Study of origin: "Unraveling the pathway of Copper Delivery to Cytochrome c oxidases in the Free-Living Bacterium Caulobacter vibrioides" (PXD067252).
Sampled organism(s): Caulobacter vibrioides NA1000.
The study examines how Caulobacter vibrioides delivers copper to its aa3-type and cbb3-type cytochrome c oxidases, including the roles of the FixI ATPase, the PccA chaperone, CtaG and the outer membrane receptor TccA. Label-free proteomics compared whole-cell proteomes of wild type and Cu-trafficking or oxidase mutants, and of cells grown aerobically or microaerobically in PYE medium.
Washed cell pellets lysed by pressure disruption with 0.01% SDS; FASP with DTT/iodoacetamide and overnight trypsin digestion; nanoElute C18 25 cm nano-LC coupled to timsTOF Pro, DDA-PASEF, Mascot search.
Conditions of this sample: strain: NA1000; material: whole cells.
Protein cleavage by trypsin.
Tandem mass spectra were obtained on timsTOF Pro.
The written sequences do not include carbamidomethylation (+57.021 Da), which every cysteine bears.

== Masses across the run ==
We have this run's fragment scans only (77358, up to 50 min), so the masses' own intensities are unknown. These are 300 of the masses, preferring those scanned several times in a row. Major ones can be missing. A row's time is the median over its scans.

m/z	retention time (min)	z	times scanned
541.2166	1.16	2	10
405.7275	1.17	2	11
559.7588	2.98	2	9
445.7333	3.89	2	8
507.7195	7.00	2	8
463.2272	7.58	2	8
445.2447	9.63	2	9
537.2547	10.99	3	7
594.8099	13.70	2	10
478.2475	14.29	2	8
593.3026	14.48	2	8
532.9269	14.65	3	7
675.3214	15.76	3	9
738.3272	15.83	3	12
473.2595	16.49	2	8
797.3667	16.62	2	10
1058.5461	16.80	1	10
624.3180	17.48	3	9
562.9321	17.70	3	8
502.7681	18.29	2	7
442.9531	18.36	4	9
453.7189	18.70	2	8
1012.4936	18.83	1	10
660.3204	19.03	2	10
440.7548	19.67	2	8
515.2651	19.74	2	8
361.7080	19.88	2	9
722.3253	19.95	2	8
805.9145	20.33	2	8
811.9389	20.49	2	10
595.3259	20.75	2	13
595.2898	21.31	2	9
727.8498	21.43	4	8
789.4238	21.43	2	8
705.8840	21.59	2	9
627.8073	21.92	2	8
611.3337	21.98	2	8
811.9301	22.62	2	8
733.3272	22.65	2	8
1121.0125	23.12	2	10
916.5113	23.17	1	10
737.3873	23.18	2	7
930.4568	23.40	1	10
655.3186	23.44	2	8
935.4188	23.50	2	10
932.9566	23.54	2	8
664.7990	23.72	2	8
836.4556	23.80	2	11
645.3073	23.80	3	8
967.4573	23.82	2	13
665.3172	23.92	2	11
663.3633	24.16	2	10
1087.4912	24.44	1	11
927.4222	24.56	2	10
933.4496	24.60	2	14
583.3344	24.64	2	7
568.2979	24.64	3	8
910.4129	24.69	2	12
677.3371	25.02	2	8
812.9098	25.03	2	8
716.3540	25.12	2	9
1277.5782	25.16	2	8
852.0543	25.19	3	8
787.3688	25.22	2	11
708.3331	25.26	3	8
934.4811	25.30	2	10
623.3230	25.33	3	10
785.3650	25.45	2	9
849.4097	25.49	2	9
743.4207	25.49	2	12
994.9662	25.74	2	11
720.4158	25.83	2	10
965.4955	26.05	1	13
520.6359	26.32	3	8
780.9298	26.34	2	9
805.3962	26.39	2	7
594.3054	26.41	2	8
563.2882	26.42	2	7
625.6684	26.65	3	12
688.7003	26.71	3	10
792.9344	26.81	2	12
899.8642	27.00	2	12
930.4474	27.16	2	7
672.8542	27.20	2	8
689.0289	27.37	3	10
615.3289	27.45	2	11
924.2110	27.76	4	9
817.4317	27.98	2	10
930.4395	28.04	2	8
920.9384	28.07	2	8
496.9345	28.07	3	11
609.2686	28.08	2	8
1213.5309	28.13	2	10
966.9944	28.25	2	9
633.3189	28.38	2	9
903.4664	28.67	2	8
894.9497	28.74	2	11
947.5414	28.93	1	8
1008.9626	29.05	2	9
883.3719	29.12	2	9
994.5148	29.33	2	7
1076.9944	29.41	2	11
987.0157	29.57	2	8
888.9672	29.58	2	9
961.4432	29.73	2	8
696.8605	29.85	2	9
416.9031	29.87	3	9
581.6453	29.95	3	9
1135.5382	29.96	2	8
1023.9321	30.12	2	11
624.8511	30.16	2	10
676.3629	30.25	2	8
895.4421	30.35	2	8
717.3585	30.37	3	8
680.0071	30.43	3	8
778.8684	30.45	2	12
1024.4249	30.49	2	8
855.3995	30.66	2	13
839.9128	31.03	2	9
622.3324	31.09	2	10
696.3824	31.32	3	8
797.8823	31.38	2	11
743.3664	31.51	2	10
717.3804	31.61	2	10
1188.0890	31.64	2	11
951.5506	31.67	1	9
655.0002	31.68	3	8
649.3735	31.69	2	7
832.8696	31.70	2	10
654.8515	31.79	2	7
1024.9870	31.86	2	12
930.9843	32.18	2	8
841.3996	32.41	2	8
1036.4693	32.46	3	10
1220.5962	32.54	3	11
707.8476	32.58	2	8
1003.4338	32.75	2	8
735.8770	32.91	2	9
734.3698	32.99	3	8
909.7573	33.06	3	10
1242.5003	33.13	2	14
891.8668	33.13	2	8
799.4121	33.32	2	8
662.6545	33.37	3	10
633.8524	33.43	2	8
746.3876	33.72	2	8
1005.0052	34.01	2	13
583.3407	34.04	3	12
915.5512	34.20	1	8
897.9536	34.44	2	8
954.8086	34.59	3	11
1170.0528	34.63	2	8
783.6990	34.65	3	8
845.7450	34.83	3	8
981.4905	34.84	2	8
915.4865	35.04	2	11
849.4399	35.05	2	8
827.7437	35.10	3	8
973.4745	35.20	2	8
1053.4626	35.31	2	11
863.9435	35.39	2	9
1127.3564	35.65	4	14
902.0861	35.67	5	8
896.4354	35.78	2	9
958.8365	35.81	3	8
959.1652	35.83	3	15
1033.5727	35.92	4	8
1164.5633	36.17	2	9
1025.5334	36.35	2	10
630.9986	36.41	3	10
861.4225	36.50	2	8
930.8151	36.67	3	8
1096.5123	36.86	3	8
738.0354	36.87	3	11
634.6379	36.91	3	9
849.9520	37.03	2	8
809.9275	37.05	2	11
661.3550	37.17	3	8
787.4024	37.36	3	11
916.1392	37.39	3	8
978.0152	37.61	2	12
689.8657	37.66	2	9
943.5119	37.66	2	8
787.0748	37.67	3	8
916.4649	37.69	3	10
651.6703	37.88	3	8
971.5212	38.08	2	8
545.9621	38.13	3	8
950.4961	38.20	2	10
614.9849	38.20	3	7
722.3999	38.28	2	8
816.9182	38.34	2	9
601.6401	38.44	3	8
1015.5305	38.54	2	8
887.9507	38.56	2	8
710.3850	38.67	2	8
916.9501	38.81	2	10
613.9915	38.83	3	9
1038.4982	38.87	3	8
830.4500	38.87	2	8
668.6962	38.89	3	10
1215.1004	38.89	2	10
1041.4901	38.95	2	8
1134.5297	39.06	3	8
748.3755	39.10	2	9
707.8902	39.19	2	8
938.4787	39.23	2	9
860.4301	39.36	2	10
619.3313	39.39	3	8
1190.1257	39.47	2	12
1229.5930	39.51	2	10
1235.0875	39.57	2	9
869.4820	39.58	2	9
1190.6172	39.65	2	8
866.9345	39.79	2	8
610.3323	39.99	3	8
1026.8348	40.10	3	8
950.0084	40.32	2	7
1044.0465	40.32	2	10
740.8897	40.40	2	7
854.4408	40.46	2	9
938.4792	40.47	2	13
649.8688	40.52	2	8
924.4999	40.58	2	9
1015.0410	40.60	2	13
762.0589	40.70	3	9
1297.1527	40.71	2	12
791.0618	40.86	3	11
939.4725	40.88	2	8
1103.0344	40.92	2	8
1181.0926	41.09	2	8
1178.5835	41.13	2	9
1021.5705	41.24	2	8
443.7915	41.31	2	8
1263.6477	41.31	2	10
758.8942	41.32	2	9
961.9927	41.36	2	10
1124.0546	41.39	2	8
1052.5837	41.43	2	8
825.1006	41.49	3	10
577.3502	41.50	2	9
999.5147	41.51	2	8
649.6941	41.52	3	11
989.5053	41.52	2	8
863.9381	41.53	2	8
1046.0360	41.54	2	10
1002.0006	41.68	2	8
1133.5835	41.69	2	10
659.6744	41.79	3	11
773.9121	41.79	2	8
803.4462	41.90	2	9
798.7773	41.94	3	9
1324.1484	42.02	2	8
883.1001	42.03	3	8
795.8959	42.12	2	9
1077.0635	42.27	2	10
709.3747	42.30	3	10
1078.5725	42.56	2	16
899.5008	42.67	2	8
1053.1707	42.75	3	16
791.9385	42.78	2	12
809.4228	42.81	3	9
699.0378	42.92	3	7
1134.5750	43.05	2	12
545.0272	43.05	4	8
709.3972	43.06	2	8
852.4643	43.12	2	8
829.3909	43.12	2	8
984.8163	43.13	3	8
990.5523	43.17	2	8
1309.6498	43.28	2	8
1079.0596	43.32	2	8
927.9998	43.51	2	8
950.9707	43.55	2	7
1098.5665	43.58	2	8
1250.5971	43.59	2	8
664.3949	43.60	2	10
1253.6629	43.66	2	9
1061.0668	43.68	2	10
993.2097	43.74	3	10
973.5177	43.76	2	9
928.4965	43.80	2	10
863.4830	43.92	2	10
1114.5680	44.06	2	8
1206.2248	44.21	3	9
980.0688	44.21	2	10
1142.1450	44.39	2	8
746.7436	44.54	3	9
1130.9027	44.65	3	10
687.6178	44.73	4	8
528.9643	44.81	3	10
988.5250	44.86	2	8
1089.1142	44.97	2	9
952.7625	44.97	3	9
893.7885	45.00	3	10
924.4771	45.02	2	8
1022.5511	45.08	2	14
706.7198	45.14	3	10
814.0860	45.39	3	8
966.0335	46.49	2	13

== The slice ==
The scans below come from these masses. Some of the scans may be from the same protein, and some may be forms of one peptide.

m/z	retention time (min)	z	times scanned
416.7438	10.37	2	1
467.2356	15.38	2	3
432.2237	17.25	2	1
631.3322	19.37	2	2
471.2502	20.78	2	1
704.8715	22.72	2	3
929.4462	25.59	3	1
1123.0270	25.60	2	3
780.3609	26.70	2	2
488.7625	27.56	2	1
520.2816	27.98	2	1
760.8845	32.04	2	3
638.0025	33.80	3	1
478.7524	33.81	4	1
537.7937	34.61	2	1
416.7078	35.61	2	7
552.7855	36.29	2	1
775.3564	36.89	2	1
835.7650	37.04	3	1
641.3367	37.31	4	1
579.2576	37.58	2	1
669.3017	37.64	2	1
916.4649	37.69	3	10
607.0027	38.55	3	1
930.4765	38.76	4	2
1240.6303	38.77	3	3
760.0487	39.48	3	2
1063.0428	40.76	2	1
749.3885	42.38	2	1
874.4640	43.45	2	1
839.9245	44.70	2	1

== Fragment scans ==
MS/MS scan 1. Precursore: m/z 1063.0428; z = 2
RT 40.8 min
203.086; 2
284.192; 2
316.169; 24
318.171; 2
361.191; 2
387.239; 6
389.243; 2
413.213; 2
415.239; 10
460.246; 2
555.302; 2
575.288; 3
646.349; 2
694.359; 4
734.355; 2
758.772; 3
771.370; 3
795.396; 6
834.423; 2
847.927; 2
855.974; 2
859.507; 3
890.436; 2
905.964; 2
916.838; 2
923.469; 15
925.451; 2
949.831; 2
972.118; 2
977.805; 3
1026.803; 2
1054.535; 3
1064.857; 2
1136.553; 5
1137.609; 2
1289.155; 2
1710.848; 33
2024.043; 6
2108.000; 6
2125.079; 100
Peak assignments:
203.086  b2
316.169  b3
415.239  b4
460.246  y4
694.359  y6
795.396  y7
890.436  b9
923.469  y9
1054.535  p-NH3++
1136.553  y11
1710.848  y17
2125.079  p
Candidates: {"MALVPYSAGVNVGATYADAVR": "probable, 90%"}

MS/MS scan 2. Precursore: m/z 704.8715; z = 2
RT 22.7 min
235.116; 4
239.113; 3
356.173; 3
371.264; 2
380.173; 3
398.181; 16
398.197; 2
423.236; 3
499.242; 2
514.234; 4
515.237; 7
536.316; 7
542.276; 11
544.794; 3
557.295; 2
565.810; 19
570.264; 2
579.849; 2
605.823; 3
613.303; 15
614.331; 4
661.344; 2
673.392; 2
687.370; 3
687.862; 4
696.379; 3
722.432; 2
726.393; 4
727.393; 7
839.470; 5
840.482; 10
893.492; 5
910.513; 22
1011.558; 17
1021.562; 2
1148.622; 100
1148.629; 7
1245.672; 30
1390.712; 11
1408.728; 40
Peak assignments:
235.116  int PH
239.113  int HT
380.173  b3-H2O
398.181  b3
423.236  int HTAL
514.234  y4
565.810  y10-H2O++
570.264  b5
613.303  y5
614.331  y11-H2O++
726.393  y6
839.470  y7
893.492  y8-NH3
910.513  y8
1011.558  y9
1148.622  y10
1245.672  y11
1408.728  p
Candidates: {"YPHTALIVSHDR": "confident, 99%"}

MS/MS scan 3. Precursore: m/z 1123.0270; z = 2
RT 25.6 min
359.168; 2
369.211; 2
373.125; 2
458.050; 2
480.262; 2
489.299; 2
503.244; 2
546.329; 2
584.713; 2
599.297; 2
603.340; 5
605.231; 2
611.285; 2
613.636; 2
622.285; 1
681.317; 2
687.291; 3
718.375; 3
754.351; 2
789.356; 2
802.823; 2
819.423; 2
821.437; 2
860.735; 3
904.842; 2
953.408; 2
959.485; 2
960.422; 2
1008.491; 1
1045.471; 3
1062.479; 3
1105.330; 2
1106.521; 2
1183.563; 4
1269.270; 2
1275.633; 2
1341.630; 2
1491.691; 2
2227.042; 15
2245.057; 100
Peak assignments:
489.299  y4
546.329  y5
718.375  y7
819.423  y8
1183.563  y11
1341.630  y13
2245.057  p
Candidates: {"VSLNSTNTSSASNYTN(deam)GGTIQK": "probable, 90%"}

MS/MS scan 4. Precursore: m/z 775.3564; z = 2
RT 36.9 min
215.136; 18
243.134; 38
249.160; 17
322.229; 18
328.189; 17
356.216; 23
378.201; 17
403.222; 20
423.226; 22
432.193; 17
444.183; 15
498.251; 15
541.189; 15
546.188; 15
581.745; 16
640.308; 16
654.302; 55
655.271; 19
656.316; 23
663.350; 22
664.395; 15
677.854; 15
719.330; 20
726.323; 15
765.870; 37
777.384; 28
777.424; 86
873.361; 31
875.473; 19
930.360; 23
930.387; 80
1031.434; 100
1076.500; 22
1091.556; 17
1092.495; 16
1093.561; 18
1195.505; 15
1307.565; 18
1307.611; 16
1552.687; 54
Peak assignments:
215.136  a2
243.134  b2
356.216  b3
378.201  int LYT
423.226  y3
654.302  y11++
873.361  y7
930.387  y8
1031.434  y9
1307.565  y11
Candidates: {"LELYTGGYDDFEK": "confident, 99%"}

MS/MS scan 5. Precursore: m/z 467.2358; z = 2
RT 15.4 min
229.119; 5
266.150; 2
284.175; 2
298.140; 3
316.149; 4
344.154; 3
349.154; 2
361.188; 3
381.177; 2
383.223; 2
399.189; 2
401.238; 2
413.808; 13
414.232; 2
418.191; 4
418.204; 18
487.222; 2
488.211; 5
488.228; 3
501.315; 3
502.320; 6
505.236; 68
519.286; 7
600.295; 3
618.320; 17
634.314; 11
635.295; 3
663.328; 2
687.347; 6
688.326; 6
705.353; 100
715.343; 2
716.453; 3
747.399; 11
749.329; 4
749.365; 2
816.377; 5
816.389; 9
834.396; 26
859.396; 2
Peak assignments:
229.119  b2
298.140  b3-H2O
316.149  b3
344.154  y3-NH3
418.204  y4
487.222  y5-H2O
488.211  y5-NH3
505.236  y5
618.320  y6
687.347  y7-H2O
688.326  y7-NH3
705.353  y7
816.389  y8-H2O
834.396  y8
Candidates: {"VESLSGGER": "confident, 99%"}
Probably co-isolated: GKLDGSSIR, 2+, precursor 466.76. Ions: b4 414.232, y5 519.286, y6 634.314, y7 747.399

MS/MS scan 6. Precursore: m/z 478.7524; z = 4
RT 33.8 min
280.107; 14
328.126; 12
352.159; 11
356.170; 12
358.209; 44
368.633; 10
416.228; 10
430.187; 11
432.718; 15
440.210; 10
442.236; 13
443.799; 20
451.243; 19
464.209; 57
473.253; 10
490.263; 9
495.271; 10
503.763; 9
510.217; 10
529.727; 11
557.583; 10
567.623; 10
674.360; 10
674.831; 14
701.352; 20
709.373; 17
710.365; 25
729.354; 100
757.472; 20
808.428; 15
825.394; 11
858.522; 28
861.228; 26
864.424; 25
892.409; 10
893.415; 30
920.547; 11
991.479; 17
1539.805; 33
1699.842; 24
Peak assignments:
358.209  y3
495.271  y4
709.373  y6
808.428  y7
1539.805  y13
1699.842  y14
Candidates: {"VICFRPPAYVVDHPNK": "probable, 90%"}

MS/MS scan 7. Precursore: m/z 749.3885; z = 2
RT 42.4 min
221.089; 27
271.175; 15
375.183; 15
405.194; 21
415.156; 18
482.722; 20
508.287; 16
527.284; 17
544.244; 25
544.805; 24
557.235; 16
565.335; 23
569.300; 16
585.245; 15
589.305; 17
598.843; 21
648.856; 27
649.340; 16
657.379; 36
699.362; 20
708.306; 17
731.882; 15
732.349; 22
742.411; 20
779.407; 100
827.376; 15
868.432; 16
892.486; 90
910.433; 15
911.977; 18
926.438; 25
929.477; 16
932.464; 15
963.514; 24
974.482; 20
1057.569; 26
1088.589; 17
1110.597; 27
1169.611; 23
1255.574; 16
Peak assignments:
779.407  y7
892.486  y8
963.514  y9
1110.597  y10
Candidates: {"TTQGFALFDTAIGR": "probable, 90%"}

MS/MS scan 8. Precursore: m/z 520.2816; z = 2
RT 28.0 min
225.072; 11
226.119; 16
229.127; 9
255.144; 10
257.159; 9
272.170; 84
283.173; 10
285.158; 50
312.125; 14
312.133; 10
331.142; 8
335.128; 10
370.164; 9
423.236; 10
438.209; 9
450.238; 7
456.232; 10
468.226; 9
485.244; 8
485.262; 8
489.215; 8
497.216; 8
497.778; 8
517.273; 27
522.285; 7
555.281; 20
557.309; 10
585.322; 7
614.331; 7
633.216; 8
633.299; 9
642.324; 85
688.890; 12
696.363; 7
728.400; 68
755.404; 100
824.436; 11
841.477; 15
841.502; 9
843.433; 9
Peak assignments:
255.144  y2-NH3
257.159  a3
272.170  y2
285.158  b3
555.281  y5
642.324  y6
755.404  y7
Candidates: {"NGLISAPDPR": "probable, 90%"}

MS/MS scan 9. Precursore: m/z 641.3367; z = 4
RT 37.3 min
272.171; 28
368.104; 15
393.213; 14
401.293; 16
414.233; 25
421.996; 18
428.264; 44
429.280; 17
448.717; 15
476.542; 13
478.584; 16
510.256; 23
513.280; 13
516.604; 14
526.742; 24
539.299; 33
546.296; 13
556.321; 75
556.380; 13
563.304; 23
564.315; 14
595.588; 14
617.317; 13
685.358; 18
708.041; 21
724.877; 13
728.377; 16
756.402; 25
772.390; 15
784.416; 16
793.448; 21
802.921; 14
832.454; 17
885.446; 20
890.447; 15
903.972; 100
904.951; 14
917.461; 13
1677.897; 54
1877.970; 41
Peak assignments:
272.171  y2
414.233  b4
428.264  y4
539.299  y5-NH3
556.321  y5
685.358  y6
756.402  b8
885.446  y8
903.972  b17++
1677.897  b16
1877.970  b18
Candidates: {"VGKEPSGTPFNHLSLLEAEQGVPR": "probable, 90%"}

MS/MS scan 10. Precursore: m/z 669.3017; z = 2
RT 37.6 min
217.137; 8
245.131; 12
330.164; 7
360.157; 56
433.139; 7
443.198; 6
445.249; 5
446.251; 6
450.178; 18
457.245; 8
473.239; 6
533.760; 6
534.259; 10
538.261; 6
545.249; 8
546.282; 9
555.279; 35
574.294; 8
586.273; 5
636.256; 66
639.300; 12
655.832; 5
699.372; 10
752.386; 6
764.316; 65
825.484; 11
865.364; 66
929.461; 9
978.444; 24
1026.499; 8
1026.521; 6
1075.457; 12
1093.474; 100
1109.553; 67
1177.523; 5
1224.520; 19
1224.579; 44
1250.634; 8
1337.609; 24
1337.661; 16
Peak assignments:
217.137  a2
245.131  b2
330.164  int DLT
360.157  b3
445.249  a4
450.178  y3
473.239  b4
574.294  b5
636.256  y4
764.316  y5
865.364  y6
978.444  y7
1075.457  y8-H2O
1093.474  y8
1224.520  y9
Candidates: {"LMDLTQWCDR": "confident, 99%"}

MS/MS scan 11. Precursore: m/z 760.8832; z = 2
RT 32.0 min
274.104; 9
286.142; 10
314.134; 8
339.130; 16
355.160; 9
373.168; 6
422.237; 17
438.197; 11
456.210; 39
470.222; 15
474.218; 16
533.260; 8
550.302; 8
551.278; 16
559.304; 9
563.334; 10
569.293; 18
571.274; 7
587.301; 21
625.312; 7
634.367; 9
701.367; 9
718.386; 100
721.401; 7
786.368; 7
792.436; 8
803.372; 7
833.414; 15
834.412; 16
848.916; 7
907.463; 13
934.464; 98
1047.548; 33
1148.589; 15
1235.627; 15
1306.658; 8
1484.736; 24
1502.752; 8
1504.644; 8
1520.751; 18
Peak assignments:
274.104  int DAS
286.142  b3
314.134  int TDP
355.160  b4-H2O
373.168  b4
422.237  y3
456.210  b5-H2O
474.218  b5
550.302  y4
559.304  a6
569.293  b6-H2O
587.301  b6
701.367  y6-NH3
718.386  y6
803.372  b8
833.414  y7
834.412  y7 isotope
934.464  y8
1047.548  y9
1148.589  y10
1235.627  y11
1306.658  y12
1520.751  p
Candidates: {"VDASTITDPAQFQK": "confident, 99%"}

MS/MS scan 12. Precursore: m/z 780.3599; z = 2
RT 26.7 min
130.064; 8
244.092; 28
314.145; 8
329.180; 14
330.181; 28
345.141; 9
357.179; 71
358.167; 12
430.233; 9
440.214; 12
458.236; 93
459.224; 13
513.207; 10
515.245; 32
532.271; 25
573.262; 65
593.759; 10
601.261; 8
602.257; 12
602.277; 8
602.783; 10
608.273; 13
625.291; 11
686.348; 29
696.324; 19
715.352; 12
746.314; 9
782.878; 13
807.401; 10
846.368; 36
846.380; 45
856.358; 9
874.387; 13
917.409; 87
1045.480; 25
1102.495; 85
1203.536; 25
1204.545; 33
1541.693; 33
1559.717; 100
Peak assignments:
244.092  b3
329.180  a4
357.179  b4
440.214  b5-H2O
458.236  y4
515.245  b6
573.262  y5
593.759  y11-NH3++
602.277  y11++
602.783  y11++ isotope
625.291  b7-H2O
686.348  y6
696.324  b8-H2O
846.380  y7
856.358  b9-H2O
874.387  b9
917.409  y8
1045.480  y9
1102.495  b11
1203.536  y11
1204.545  y11 isotope
1559.717  p
Candidates: {"AGDITGQACIDPDAR": "confident, 99%"}

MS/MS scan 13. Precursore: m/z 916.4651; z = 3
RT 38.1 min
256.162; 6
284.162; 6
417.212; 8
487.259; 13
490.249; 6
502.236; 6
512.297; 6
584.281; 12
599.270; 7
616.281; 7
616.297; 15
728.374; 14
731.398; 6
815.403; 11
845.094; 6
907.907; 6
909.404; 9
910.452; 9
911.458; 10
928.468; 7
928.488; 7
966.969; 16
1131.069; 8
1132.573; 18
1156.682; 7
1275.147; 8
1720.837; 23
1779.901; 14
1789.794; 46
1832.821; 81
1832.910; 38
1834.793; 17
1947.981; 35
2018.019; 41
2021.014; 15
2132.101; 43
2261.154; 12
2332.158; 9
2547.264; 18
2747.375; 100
Peak assignments: nothing assigned
Candidates: no peptide assigned

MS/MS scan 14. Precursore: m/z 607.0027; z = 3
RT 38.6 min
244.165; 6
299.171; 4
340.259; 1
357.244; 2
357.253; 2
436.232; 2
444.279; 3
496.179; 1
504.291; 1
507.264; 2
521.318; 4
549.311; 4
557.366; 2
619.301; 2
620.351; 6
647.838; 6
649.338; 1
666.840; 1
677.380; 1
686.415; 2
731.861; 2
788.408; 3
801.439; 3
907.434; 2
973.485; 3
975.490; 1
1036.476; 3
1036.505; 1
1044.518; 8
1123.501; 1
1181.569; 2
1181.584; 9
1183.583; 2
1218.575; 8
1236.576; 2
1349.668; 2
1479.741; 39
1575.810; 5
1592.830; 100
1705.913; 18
Peak assignments:
244.165  y2
299.171  int LGQ
340.259  b3
357.253  y3
436.232  int GQLH
444.279  y4
557.366  y5
647.838  y12++
686.415  y6
731.861  y14-NH3++
788.408  b15++
801.439  y7
973.485  y9
1044.518  y10
1181.584  y11
1479.741  y14
1575.810  b15
1592.830  y15
1705.913  y16
Candidates: {"LILGQLHAGDDEISLPK": "confident, 99%"}

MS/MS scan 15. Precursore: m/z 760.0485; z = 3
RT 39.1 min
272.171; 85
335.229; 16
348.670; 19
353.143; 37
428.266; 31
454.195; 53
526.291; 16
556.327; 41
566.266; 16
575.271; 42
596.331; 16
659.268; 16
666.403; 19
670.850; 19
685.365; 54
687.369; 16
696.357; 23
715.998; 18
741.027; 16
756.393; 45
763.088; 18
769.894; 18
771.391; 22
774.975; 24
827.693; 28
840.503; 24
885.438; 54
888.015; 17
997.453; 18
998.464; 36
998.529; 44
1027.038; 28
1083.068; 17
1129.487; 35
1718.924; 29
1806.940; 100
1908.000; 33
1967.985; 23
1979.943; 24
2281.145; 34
Against scan 9, this peptide measures about 284.19 Da lighter. Shared peaks include that scan's y2, y4, y5, y6 and y8.
Peak assignments:
272.171  y2
353.143  b4-H2O
428.266  y4
454.195  b5-H2O
556.327  y5
575.271  b11-H2O++
685.365  y6
756.393  y7
885.438  y8
998.529  y9
1806.940  y16
1908.000  y17
Candidates: {"EPSGTPFNHLSLLEAEQGVPR": "probable, 90%"}

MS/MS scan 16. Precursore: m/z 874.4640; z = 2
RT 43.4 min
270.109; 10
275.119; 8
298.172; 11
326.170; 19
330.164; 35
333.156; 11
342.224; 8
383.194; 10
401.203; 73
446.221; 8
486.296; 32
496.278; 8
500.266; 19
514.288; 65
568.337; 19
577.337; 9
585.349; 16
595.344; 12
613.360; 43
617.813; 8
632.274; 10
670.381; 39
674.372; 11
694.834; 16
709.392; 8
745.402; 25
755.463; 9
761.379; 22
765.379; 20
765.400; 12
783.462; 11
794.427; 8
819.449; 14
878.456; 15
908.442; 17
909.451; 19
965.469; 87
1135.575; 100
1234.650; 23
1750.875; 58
Peak assignments:
270.109  b3-H2O
330.164  int SEI
383.194  b4-H2O
401.203  b4
486.296  a5
496.278  b5-H2O
514.288  b5
595.344  b6-H2O
613.360  b6
617.813  y11++
670.381  b7
674.372  y12++
755.463  a8
761.379  y6
783.462  b8
908.442  y7
909.451  y7 isotope
965.469  y8
1135.575  y10
1234.650  y11
Candidates: {"ASEILVGLGFTQEDLR": "probable, 90%"}

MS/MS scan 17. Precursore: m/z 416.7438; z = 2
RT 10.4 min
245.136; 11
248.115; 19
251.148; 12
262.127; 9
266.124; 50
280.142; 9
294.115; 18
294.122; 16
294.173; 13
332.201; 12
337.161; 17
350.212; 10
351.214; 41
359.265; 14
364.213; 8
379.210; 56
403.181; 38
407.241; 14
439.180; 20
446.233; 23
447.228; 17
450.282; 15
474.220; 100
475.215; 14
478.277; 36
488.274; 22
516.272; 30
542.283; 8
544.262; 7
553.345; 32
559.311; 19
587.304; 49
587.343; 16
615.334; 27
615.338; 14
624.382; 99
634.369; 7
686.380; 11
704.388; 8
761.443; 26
Peak assignments:
262.127  b3-H2O
266.124  int HAG
280.142  b3
337.161  b4
359.265  y3
379.210  int AGHL
403.181  int HAGH
407.241  int GHLV
474.220  b5
553.345  y5
559.311  a6
587.304  b6
624.382  y6
761.443  y7
Candidates: {"AHAGHLVK": "confident, 99%"}

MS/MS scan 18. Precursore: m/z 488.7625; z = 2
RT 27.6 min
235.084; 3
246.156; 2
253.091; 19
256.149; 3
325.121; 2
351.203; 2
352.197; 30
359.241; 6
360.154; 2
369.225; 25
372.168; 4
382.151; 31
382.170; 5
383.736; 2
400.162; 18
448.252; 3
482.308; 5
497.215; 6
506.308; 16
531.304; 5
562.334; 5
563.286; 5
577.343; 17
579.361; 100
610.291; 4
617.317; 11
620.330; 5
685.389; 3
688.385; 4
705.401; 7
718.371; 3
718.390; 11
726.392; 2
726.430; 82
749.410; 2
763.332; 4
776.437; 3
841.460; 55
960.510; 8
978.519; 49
Peak assignments:
246.156  y2
359.241  y3
382.170  b4-H2O
506.308  y4
577.343  y5
688.385  y6-NH3
705.401  y6
776.437  y7
Candidates: {"EAAQAFLAR": "probable, 90%"}
Probably co-isolated: HDFPLPPR, 2+, precursor 489.76. Ions: b2 253.091, y3 369.225, b3 400.162, y4 482.308, b4 497.215, y5 579.361, y6 726.430, y7 841.460

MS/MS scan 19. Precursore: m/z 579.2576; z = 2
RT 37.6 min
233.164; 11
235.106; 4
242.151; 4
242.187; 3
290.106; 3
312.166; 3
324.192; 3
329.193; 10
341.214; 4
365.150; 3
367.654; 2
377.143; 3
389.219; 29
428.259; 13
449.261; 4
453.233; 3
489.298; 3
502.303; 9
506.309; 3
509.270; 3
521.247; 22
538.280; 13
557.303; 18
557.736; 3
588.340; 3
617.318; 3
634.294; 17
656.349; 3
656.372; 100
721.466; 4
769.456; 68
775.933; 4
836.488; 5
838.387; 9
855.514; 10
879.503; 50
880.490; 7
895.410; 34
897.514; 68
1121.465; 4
Peak assignments:
235.106  a2
377.143  b4
634.294  y5
838.387  y7
895.410  y8
Candidates: {"DFGGFLCGER": "probable, 90%"}
Probably co-isolated: FIQIVEVGPR, 2+, precursor 579.34. Ions: y3 329.193, b3 389.219, y4 428.259, b4 502.303, y5 557.303, y6 656.372, y7 769.456, y8 897.514

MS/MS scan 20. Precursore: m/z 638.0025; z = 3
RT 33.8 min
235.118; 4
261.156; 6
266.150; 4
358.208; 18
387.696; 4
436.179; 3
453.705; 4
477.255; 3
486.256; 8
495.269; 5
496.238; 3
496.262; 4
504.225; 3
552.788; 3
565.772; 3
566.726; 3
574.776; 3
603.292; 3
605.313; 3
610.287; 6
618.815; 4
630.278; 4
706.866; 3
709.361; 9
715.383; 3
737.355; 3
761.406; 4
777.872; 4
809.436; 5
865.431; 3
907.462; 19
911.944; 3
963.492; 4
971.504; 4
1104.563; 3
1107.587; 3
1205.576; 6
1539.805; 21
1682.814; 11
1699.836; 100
The same neutral mass as scan 6, in a different charge state and at about the same time. Shared peaks include that scan's y3, y4, y6, y13 and y14.
Peak assignments:
235.118  int HP
261.156  y2
266.150  int PPA
358.208  y3
477.255  y4-H2O
486.256  y8++
495.269  y4
552.788  b9++
610.287  y5
618.815  y11++
709.361  y6
761.406  y13-H2O++
971.504  y8
1104.563  b9
1539.805  y13
1682.814  y14-NH3
1699.836  y14
Candidates: {"VICFRPPAYVVDHPNK": "confident, 99%"}

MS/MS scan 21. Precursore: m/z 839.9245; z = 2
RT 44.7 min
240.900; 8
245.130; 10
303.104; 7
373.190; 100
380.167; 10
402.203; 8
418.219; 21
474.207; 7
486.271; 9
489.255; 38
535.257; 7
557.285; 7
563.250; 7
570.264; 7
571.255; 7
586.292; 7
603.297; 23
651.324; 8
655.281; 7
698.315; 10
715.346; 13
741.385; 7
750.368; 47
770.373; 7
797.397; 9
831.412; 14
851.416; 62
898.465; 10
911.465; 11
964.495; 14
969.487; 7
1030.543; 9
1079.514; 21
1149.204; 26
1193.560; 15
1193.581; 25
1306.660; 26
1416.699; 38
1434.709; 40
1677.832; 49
Peak assignments:
245.130  b2
373.190  b3
418.219  y3
486.271  b4
489.255  y4
603.297  y5
698.315  b6-NH3
715.346  b6
750.368  y6
831.412  p-NH3++
851.416  y7
911.465  b8-H2O
964.495  y8
1079.514  y9
1193.560  y10
1306.660  y11
1416.699  y12-H2O
1434.709  y12
Candidates: {"MLQINDLTFNAWGR": "confident, 99%"}

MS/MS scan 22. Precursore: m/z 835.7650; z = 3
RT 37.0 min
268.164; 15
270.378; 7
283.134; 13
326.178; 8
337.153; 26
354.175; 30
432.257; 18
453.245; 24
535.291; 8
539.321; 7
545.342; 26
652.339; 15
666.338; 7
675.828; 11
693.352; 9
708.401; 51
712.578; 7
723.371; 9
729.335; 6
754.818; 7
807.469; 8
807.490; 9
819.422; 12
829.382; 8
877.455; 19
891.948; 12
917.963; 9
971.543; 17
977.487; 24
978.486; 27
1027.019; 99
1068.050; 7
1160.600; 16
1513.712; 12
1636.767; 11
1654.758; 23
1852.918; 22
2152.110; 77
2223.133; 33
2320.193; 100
Peak assignments:
268.164  int PAV
337.153  b4-NH3
354.175  b4
432.257  y4
453.245  b5
535.291  b6-NH3
539.321  int PAVVTA
545.342  y5
708.401  y6
807.469  y7
819.422  y15++
917.963  y18-H2O++
977.487  y19++
1027.019  y20++
1068.050  y21-NH3++
1160.600  y23++
1852.918  y18
2152.110  y21
2223.133  y22
2320.193  y23
Candidates: {"ANPAVVTASGHGLSTGDYVYITGVR": "probable, 90%"}

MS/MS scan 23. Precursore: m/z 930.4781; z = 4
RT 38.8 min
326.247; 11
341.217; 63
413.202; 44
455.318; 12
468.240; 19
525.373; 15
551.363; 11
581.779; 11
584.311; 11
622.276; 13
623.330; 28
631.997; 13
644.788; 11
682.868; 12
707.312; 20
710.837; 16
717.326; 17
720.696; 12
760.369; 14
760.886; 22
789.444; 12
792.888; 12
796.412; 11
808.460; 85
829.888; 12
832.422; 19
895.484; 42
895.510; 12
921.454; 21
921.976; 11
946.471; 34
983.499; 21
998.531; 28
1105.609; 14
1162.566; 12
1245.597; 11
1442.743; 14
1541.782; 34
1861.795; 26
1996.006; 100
Peak assignments:
341.217  y3
413.202  int PTVD
623.330  b11++
760.886  b13++
796.412  b14++
808.460  y8
895.484  y9
946.471  b18++
1541.782  y15
Candidates: {"TLYSDQKPAQLFQASAAAQSAPTVDFSSPPTATPPK": "possible, 60%", "something else": "possible, 40%"}

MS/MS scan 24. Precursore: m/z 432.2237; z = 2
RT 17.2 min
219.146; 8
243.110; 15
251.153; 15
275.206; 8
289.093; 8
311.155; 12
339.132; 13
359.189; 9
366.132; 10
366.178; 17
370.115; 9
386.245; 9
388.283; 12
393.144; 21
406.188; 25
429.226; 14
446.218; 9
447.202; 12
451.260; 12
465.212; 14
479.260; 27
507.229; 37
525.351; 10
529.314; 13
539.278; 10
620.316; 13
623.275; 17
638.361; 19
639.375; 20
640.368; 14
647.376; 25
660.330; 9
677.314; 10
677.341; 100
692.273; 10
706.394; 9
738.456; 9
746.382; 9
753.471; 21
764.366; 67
Peak assignments:
359.189  int SGLT
406.188  y3
507.229  y4
620.316  y5
677.341  y6
764.366  y7
Candidates: {"VSGLTCAR": "confident, 99%"}

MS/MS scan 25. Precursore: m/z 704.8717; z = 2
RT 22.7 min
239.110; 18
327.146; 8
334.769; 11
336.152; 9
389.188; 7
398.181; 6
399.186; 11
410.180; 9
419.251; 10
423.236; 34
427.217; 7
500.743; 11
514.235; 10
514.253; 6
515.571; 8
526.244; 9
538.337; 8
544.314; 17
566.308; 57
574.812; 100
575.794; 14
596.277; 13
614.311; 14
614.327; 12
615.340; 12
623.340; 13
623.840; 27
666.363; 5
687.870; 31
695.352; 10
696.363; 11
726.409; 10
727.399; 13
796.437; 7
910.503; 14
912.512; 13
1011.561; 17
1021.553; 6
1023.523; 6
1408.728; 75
The same precursor as scan 2 and at about the same time. Recurring here: that scan's b3, y4, y8 and y9.
Peak assignments:
398.181  b3
410.180  y3-NH3
423.236  int HTAL
514.235  y4
566.308  y10-NH3++
574.812  y10++
596.277  y5-NH3
614.327  y11-H2O++
623.340  y11++
696.363  p-NH3++
796.437  b7
910.503  y8
1011.561  y9
1408.728  p
Candidates: {"YPHTALIVSHDR": "confident, 99%"}

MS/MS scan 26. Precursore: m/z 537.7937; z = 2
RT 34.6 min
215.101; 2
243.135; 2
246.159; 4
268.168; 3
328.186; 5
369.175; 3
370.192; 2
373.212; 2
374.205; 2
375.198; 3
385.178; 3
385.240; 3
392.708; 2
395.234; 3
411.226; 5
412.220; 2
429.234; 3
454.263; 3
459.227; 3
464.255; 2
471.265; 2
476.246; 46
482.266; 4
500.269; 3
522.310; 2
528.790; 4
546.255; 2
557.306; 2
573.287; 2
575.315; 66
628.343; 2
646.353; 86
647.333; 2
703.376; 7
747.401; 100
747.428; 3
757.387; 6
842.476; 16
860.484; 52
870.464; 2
Peak assignments:
215.101  b2
246.159  y2
328.186  b3
374.205  y7++
375.198  y3
411.226  b4-H2O
429.234  b4
476.246  y4
482.266  b5-H2O
500.269  b5
528.790  p-H2O++
557.306  y5-H2O
575.315  y5
628.343  y6-H2O
646.353  y6
747.401  y7
842.476  y8-H2O
860.484  y8
Candidates: {"DVLTAVTEAR": "confident, 99%"}

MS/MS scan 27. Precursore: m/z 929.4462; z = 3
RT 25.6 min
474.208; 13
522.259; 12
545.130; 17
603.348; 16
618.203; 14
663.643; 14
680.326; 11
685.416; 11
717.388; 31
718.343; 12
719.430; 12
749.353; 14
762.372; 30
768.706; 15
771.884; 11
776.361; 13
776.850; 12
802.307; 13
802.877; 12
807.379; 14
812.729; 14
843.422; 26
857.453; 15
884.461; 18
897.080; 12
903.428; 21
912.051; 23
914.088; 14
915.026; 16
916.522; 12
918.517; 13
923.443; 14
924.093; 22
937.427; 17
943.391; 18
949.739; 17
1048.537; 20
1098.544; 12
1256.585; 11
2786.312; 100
Peak assignments:
522.259  b10++
603.348  y6
680.326  b13++
717.388  y7
802.877  b16++
903.428  b18++
923.443  p-H2O+++
1256.585  b25++
2786.312  p
Candidates: {"SDPDKVSLNSTNTSSASNYTNGGTIQK": "probable, 90%"}

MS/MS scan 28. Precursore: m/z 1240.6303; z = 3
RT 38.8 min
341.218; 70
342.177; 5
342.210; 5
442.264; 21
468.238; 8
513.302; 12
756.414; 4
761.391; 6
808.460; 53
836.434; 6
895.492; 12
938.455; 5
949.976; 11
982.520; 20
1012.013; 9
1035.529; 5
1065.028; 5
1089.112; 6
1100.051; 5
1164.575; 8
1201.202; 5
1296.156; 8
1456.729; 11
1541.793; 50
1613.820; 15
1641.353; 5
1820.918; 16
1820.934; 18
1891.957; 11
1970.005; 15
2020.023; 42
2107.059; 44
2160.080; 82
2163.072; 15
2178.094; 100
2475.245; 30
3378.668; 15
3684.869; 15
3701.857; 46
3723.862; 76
Peak assignments:
341.218  y3
342.177  int AAAQ
442.264  y4
513.302  y5
808.460  y8
895.492  y9
949.976  y19++
982.520  y10
1012.013  y21-H2O++
1100.051  y23++
1541.793  y15
1820.918  b17
1891.957  b18
1970.005  y20
2020.023  b19
2107.059  b20
2160.080  b21-H2O
2178.094  b21
2475.245  b24
3378.668  b33
Candidates: {"TLYSDQKPAQLFQASAAAQSAPTVDFSSPPTATPPK with an M+1 precursor": "probable, 90%"}

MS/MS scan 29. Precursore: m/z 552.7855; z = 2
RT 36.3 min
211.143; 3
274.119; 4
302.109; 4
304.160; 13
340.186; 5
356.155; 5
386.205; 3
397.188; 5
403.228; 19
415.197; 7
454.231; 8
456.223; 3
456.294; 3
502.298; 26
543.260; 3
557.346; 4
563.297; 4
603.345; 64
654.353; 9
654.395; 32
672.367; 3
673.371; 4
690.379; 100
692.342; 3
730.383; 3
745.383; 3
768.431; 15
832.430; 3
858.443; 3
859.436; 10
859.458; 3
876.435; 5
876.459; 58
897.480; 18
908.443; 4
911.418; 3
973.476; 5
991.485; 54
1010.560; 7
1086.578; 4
Peak assignments:
274.119  int WS
304.160  y2
386.205  y3-NH3
397.188  b3-H2O
403.228  y3
415.197  b3
502.298  y4
603.345  y5
672.367  y6-H2O
690.379  y6
858.443  y7-H2O
859.436  y7-NH3
876.459  y7
973.476  y8-H2O
991.485  y8
Candidates: {"IDWSTVVER": "confident, 99%"}

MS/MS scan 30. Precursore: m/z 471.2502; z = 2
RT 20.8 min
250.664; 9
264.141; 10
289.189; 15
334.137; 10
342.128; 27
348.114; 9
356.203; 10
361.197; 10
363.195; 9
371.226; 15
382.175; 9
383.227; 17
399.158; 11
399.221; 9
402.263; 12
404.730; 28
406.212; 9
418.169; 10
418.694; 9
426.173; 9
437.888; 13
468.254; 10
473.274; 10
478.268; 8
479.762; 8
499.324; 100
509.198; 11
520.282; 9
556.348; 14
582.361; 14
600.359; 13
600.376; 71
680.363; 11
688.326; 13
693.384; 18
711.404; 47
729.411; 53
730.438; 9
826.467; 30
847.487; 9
Peak assignments:
289.189  y3
342.128  b3
356.203  y7-H2O++
383.227  int TPIA
404.730  y8-H2O++
499.324  y5
582.361  y6-H2O
600.376  y6
711.404  y7-H2O
729.411  y7
826.467  y8
Candidates: {"DPETPIAAK": "confident, 99%"}

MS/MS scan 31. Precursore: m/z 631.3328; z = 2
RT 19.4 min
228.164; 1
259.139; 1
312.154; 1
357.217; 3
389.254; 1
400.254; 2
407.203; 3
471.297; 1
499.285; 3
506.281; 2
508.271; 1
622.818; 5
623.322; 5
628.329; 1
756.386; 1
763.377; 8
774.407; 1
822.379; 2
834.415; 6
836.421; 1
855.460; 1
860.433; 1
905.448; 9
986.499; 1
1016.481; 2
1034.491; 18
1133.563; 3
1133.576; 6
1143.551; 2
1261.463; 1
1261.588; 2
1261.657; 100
Peak assignments:
259.139  y2-NH3
357.217  b3
407.203  y3
499.285  b5
506.281  y4
622.818  p-NH3++
623.322  p-NH3++ isotope
628.329  b6
756.386  b7
763.377  y6
834.415  y7
855.460  b8
905.448  y8
986.499  b9
1016.481  y9-H2O
1034.491  y9
1133.563  y10
1261.657  p
Candidates: {"KVEAAEQVMTR": "confident, 99%"}

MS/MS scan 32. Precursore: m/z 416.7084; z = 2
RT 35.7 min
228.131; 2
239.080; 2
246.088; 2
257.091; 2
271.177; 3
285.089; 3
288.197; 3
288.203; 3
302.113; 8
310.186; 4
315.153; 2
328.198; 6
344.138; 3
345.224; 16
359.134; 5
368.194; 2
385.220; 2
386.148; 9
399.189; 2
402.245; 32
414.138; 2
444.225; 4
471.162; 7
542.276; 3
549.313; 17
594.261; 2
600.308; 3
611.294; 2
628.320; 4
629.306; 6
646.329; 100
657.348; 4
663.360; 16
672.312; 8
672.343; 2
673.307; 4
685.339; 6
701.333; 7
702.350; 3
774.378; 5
Peak assignments: nothing assigned
Candidates: unknown

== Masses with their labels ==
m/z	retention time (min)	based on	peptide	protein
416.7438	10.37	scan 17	AHAGHLVK	Probable nicotinate-nucleotide pyrophosphorylase [carboxylating] (A0A0H3CB69)
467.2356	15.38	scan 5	VESLSGGER	ABC transporter ATP-binding protein (A0A0H3C913)
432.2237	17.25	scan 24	VSGLTCAR	Probable nicotinate-nucleotide pyrophosphorylase [carboxylating] (A0A0H3CB69)
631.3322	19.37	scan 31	KVEAAEQVMTR	ABC transporter ATP-binding protein (A0A0H3C913)
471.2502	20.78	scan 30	DPETPIAAK	DUF1232 domain-containing protein (A0A0H3C3T9)
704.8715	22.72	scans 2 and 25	YPHTALIVSHDR	ABC transporter ATP-binding protein (A0A0H3C913)
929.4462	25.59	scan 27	SDPDKVSLNSTNTSSASNYTNGGTIQK	cpaL
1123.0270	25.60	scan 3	VSLNSTNTSSASNYTN(deam)GGTIQK	cpaL
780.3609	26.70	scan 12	AGDITGQACIDPDAR	Probable nicotinate-nucleotide pyrophosphorylase [carboxylating] (A0A0H3CB69)
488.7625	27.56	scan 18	EAAQAFLAR	DUF1232 domain-containing protein (A0A0H3C3T9)
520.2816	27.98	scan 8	NGLISAPDPR	Glycosyltransferase (A0A0H3C5G2)
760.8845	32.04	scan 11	VDASTITDPAQFQK	LemA protein (A0A0H3CDF3)
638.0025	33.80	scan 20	VICFRPPAYVVDHPNK	Glycosyltransferase (A0A0H3C5G2)
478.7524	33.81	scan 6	VICFRPPAYVVDHPNK	Glycosyltransferase (A0A0H3C5G2)
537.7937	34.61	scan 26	DVLTAVTEAR	LemA protein (A0A0H3CDF3)
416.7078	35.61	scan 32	no label	-
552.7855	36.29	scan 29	IDWSTVVER	Glycosyltransferase (A0A0H3C5G2)
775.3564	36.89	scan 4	LELYTGGYDDFEK	ABC transporter ATP-binding protein (A0A0H3C913)
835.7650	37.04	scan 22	ANPAVVTASGHGLSTGDYVYITGVR	cpaL
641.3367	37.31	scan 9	VGKEPSGTPFNHLSLLEAEQGVPR	glsA
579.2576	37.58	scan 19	DFGGFLCGER	glsA
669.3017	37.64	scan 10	LMDLTQWCDR	Glycosyltransferase (A0A0H3C5G2)
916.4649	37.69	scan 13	no label	-
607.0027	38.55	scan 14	LILGQLHAGDDEISLPK	ABC transporter ATP-binding protein (A0A0H3C913)
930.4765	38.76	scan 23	TLYSDQKPAQLFQASAAAQSAPTVDFSSPPTATPPK (uncertain)	LemA protein (A0A0H3CDF3), if the peptide is right
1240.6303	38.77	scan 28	TLYSDQKPAQLFQASAAAQSAPTVDFSSPPTATPPK with an M+1 precursor	LemA protein (A0A0H3CDF3)
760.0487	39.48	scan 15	EPSGTPFNHLSLLEAEQGVPR	glsA
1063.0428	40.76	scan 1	MALVPYSAGVNVGATYADAVR	cpaL
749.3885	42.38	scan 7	TTQGFALFDTAIGR	methylated-DNA--[protein]-cysteine S-methyltransferase (A0A0H3C4E5)
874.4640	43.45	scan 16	ASEILVGLGFTQEDLR	ABC transporter ATP-binding protein (A0A0H3C913)
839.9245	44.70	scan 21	MLQINDLTFNAWGR	ABC transporter ATP-binding protein (A0A0H3C913)

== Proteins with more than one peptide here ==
- Scans 1, 3, 22 and 27: 4 peptides of TadG/vWA-family protein CpaL (cpaL, A0A0H3C404). These scans cover residues 197-217, 244-268 and 283-309 of its 626 residues.
- Scans 2, 4, 5, 14, 16, 21, 25 and 31: 7 peptides of ABC transporter ATP-binding protein (CCNA_01769, A0A0H3C913). These scans cover residues 1-14, 46-62, 125-140, 191-202, 220-232, 426-434 and 553-563 of its 621 residues.
- Scans 6, 8, 10, 20 and 29: 4 peptides of Glycosyltransferase (CCNA_01065, A0A0H3C5G2). These scans cover residues 58-83, 293-302 and 334-342 of its 345 residues.
- Scans 9, 15 and 19: 3 peptides of Glutaminase (glsA, B8GYE8). These scans cover residues 88-111 and 139-148 of its 306 residues.
- Scans 11, 26 and 28: 3 peptides of LemA protein (CCNA_03568, A0A0H3CDF3). These scans cover residues 75-84, 92-105 and 179-214 of its 216 residues. Scan 23 may belong here too.
- Scans 12, 17 and 24: 3 peptides of Probable nicotinate-nucleotide pyrophosphorylase [carboxylating] (CCNA_03009, A0A0H3CB69). These scans cover residues 26-40, 53-60 and 189-196 of its 282 residues.
- Scans 18 and 30: 2 peptides of DUF1232 domain-containing protein (CCNA_00122, A0A0H3C3T9). These scans cover residues 65-73 and 123-131 of its 136 residues.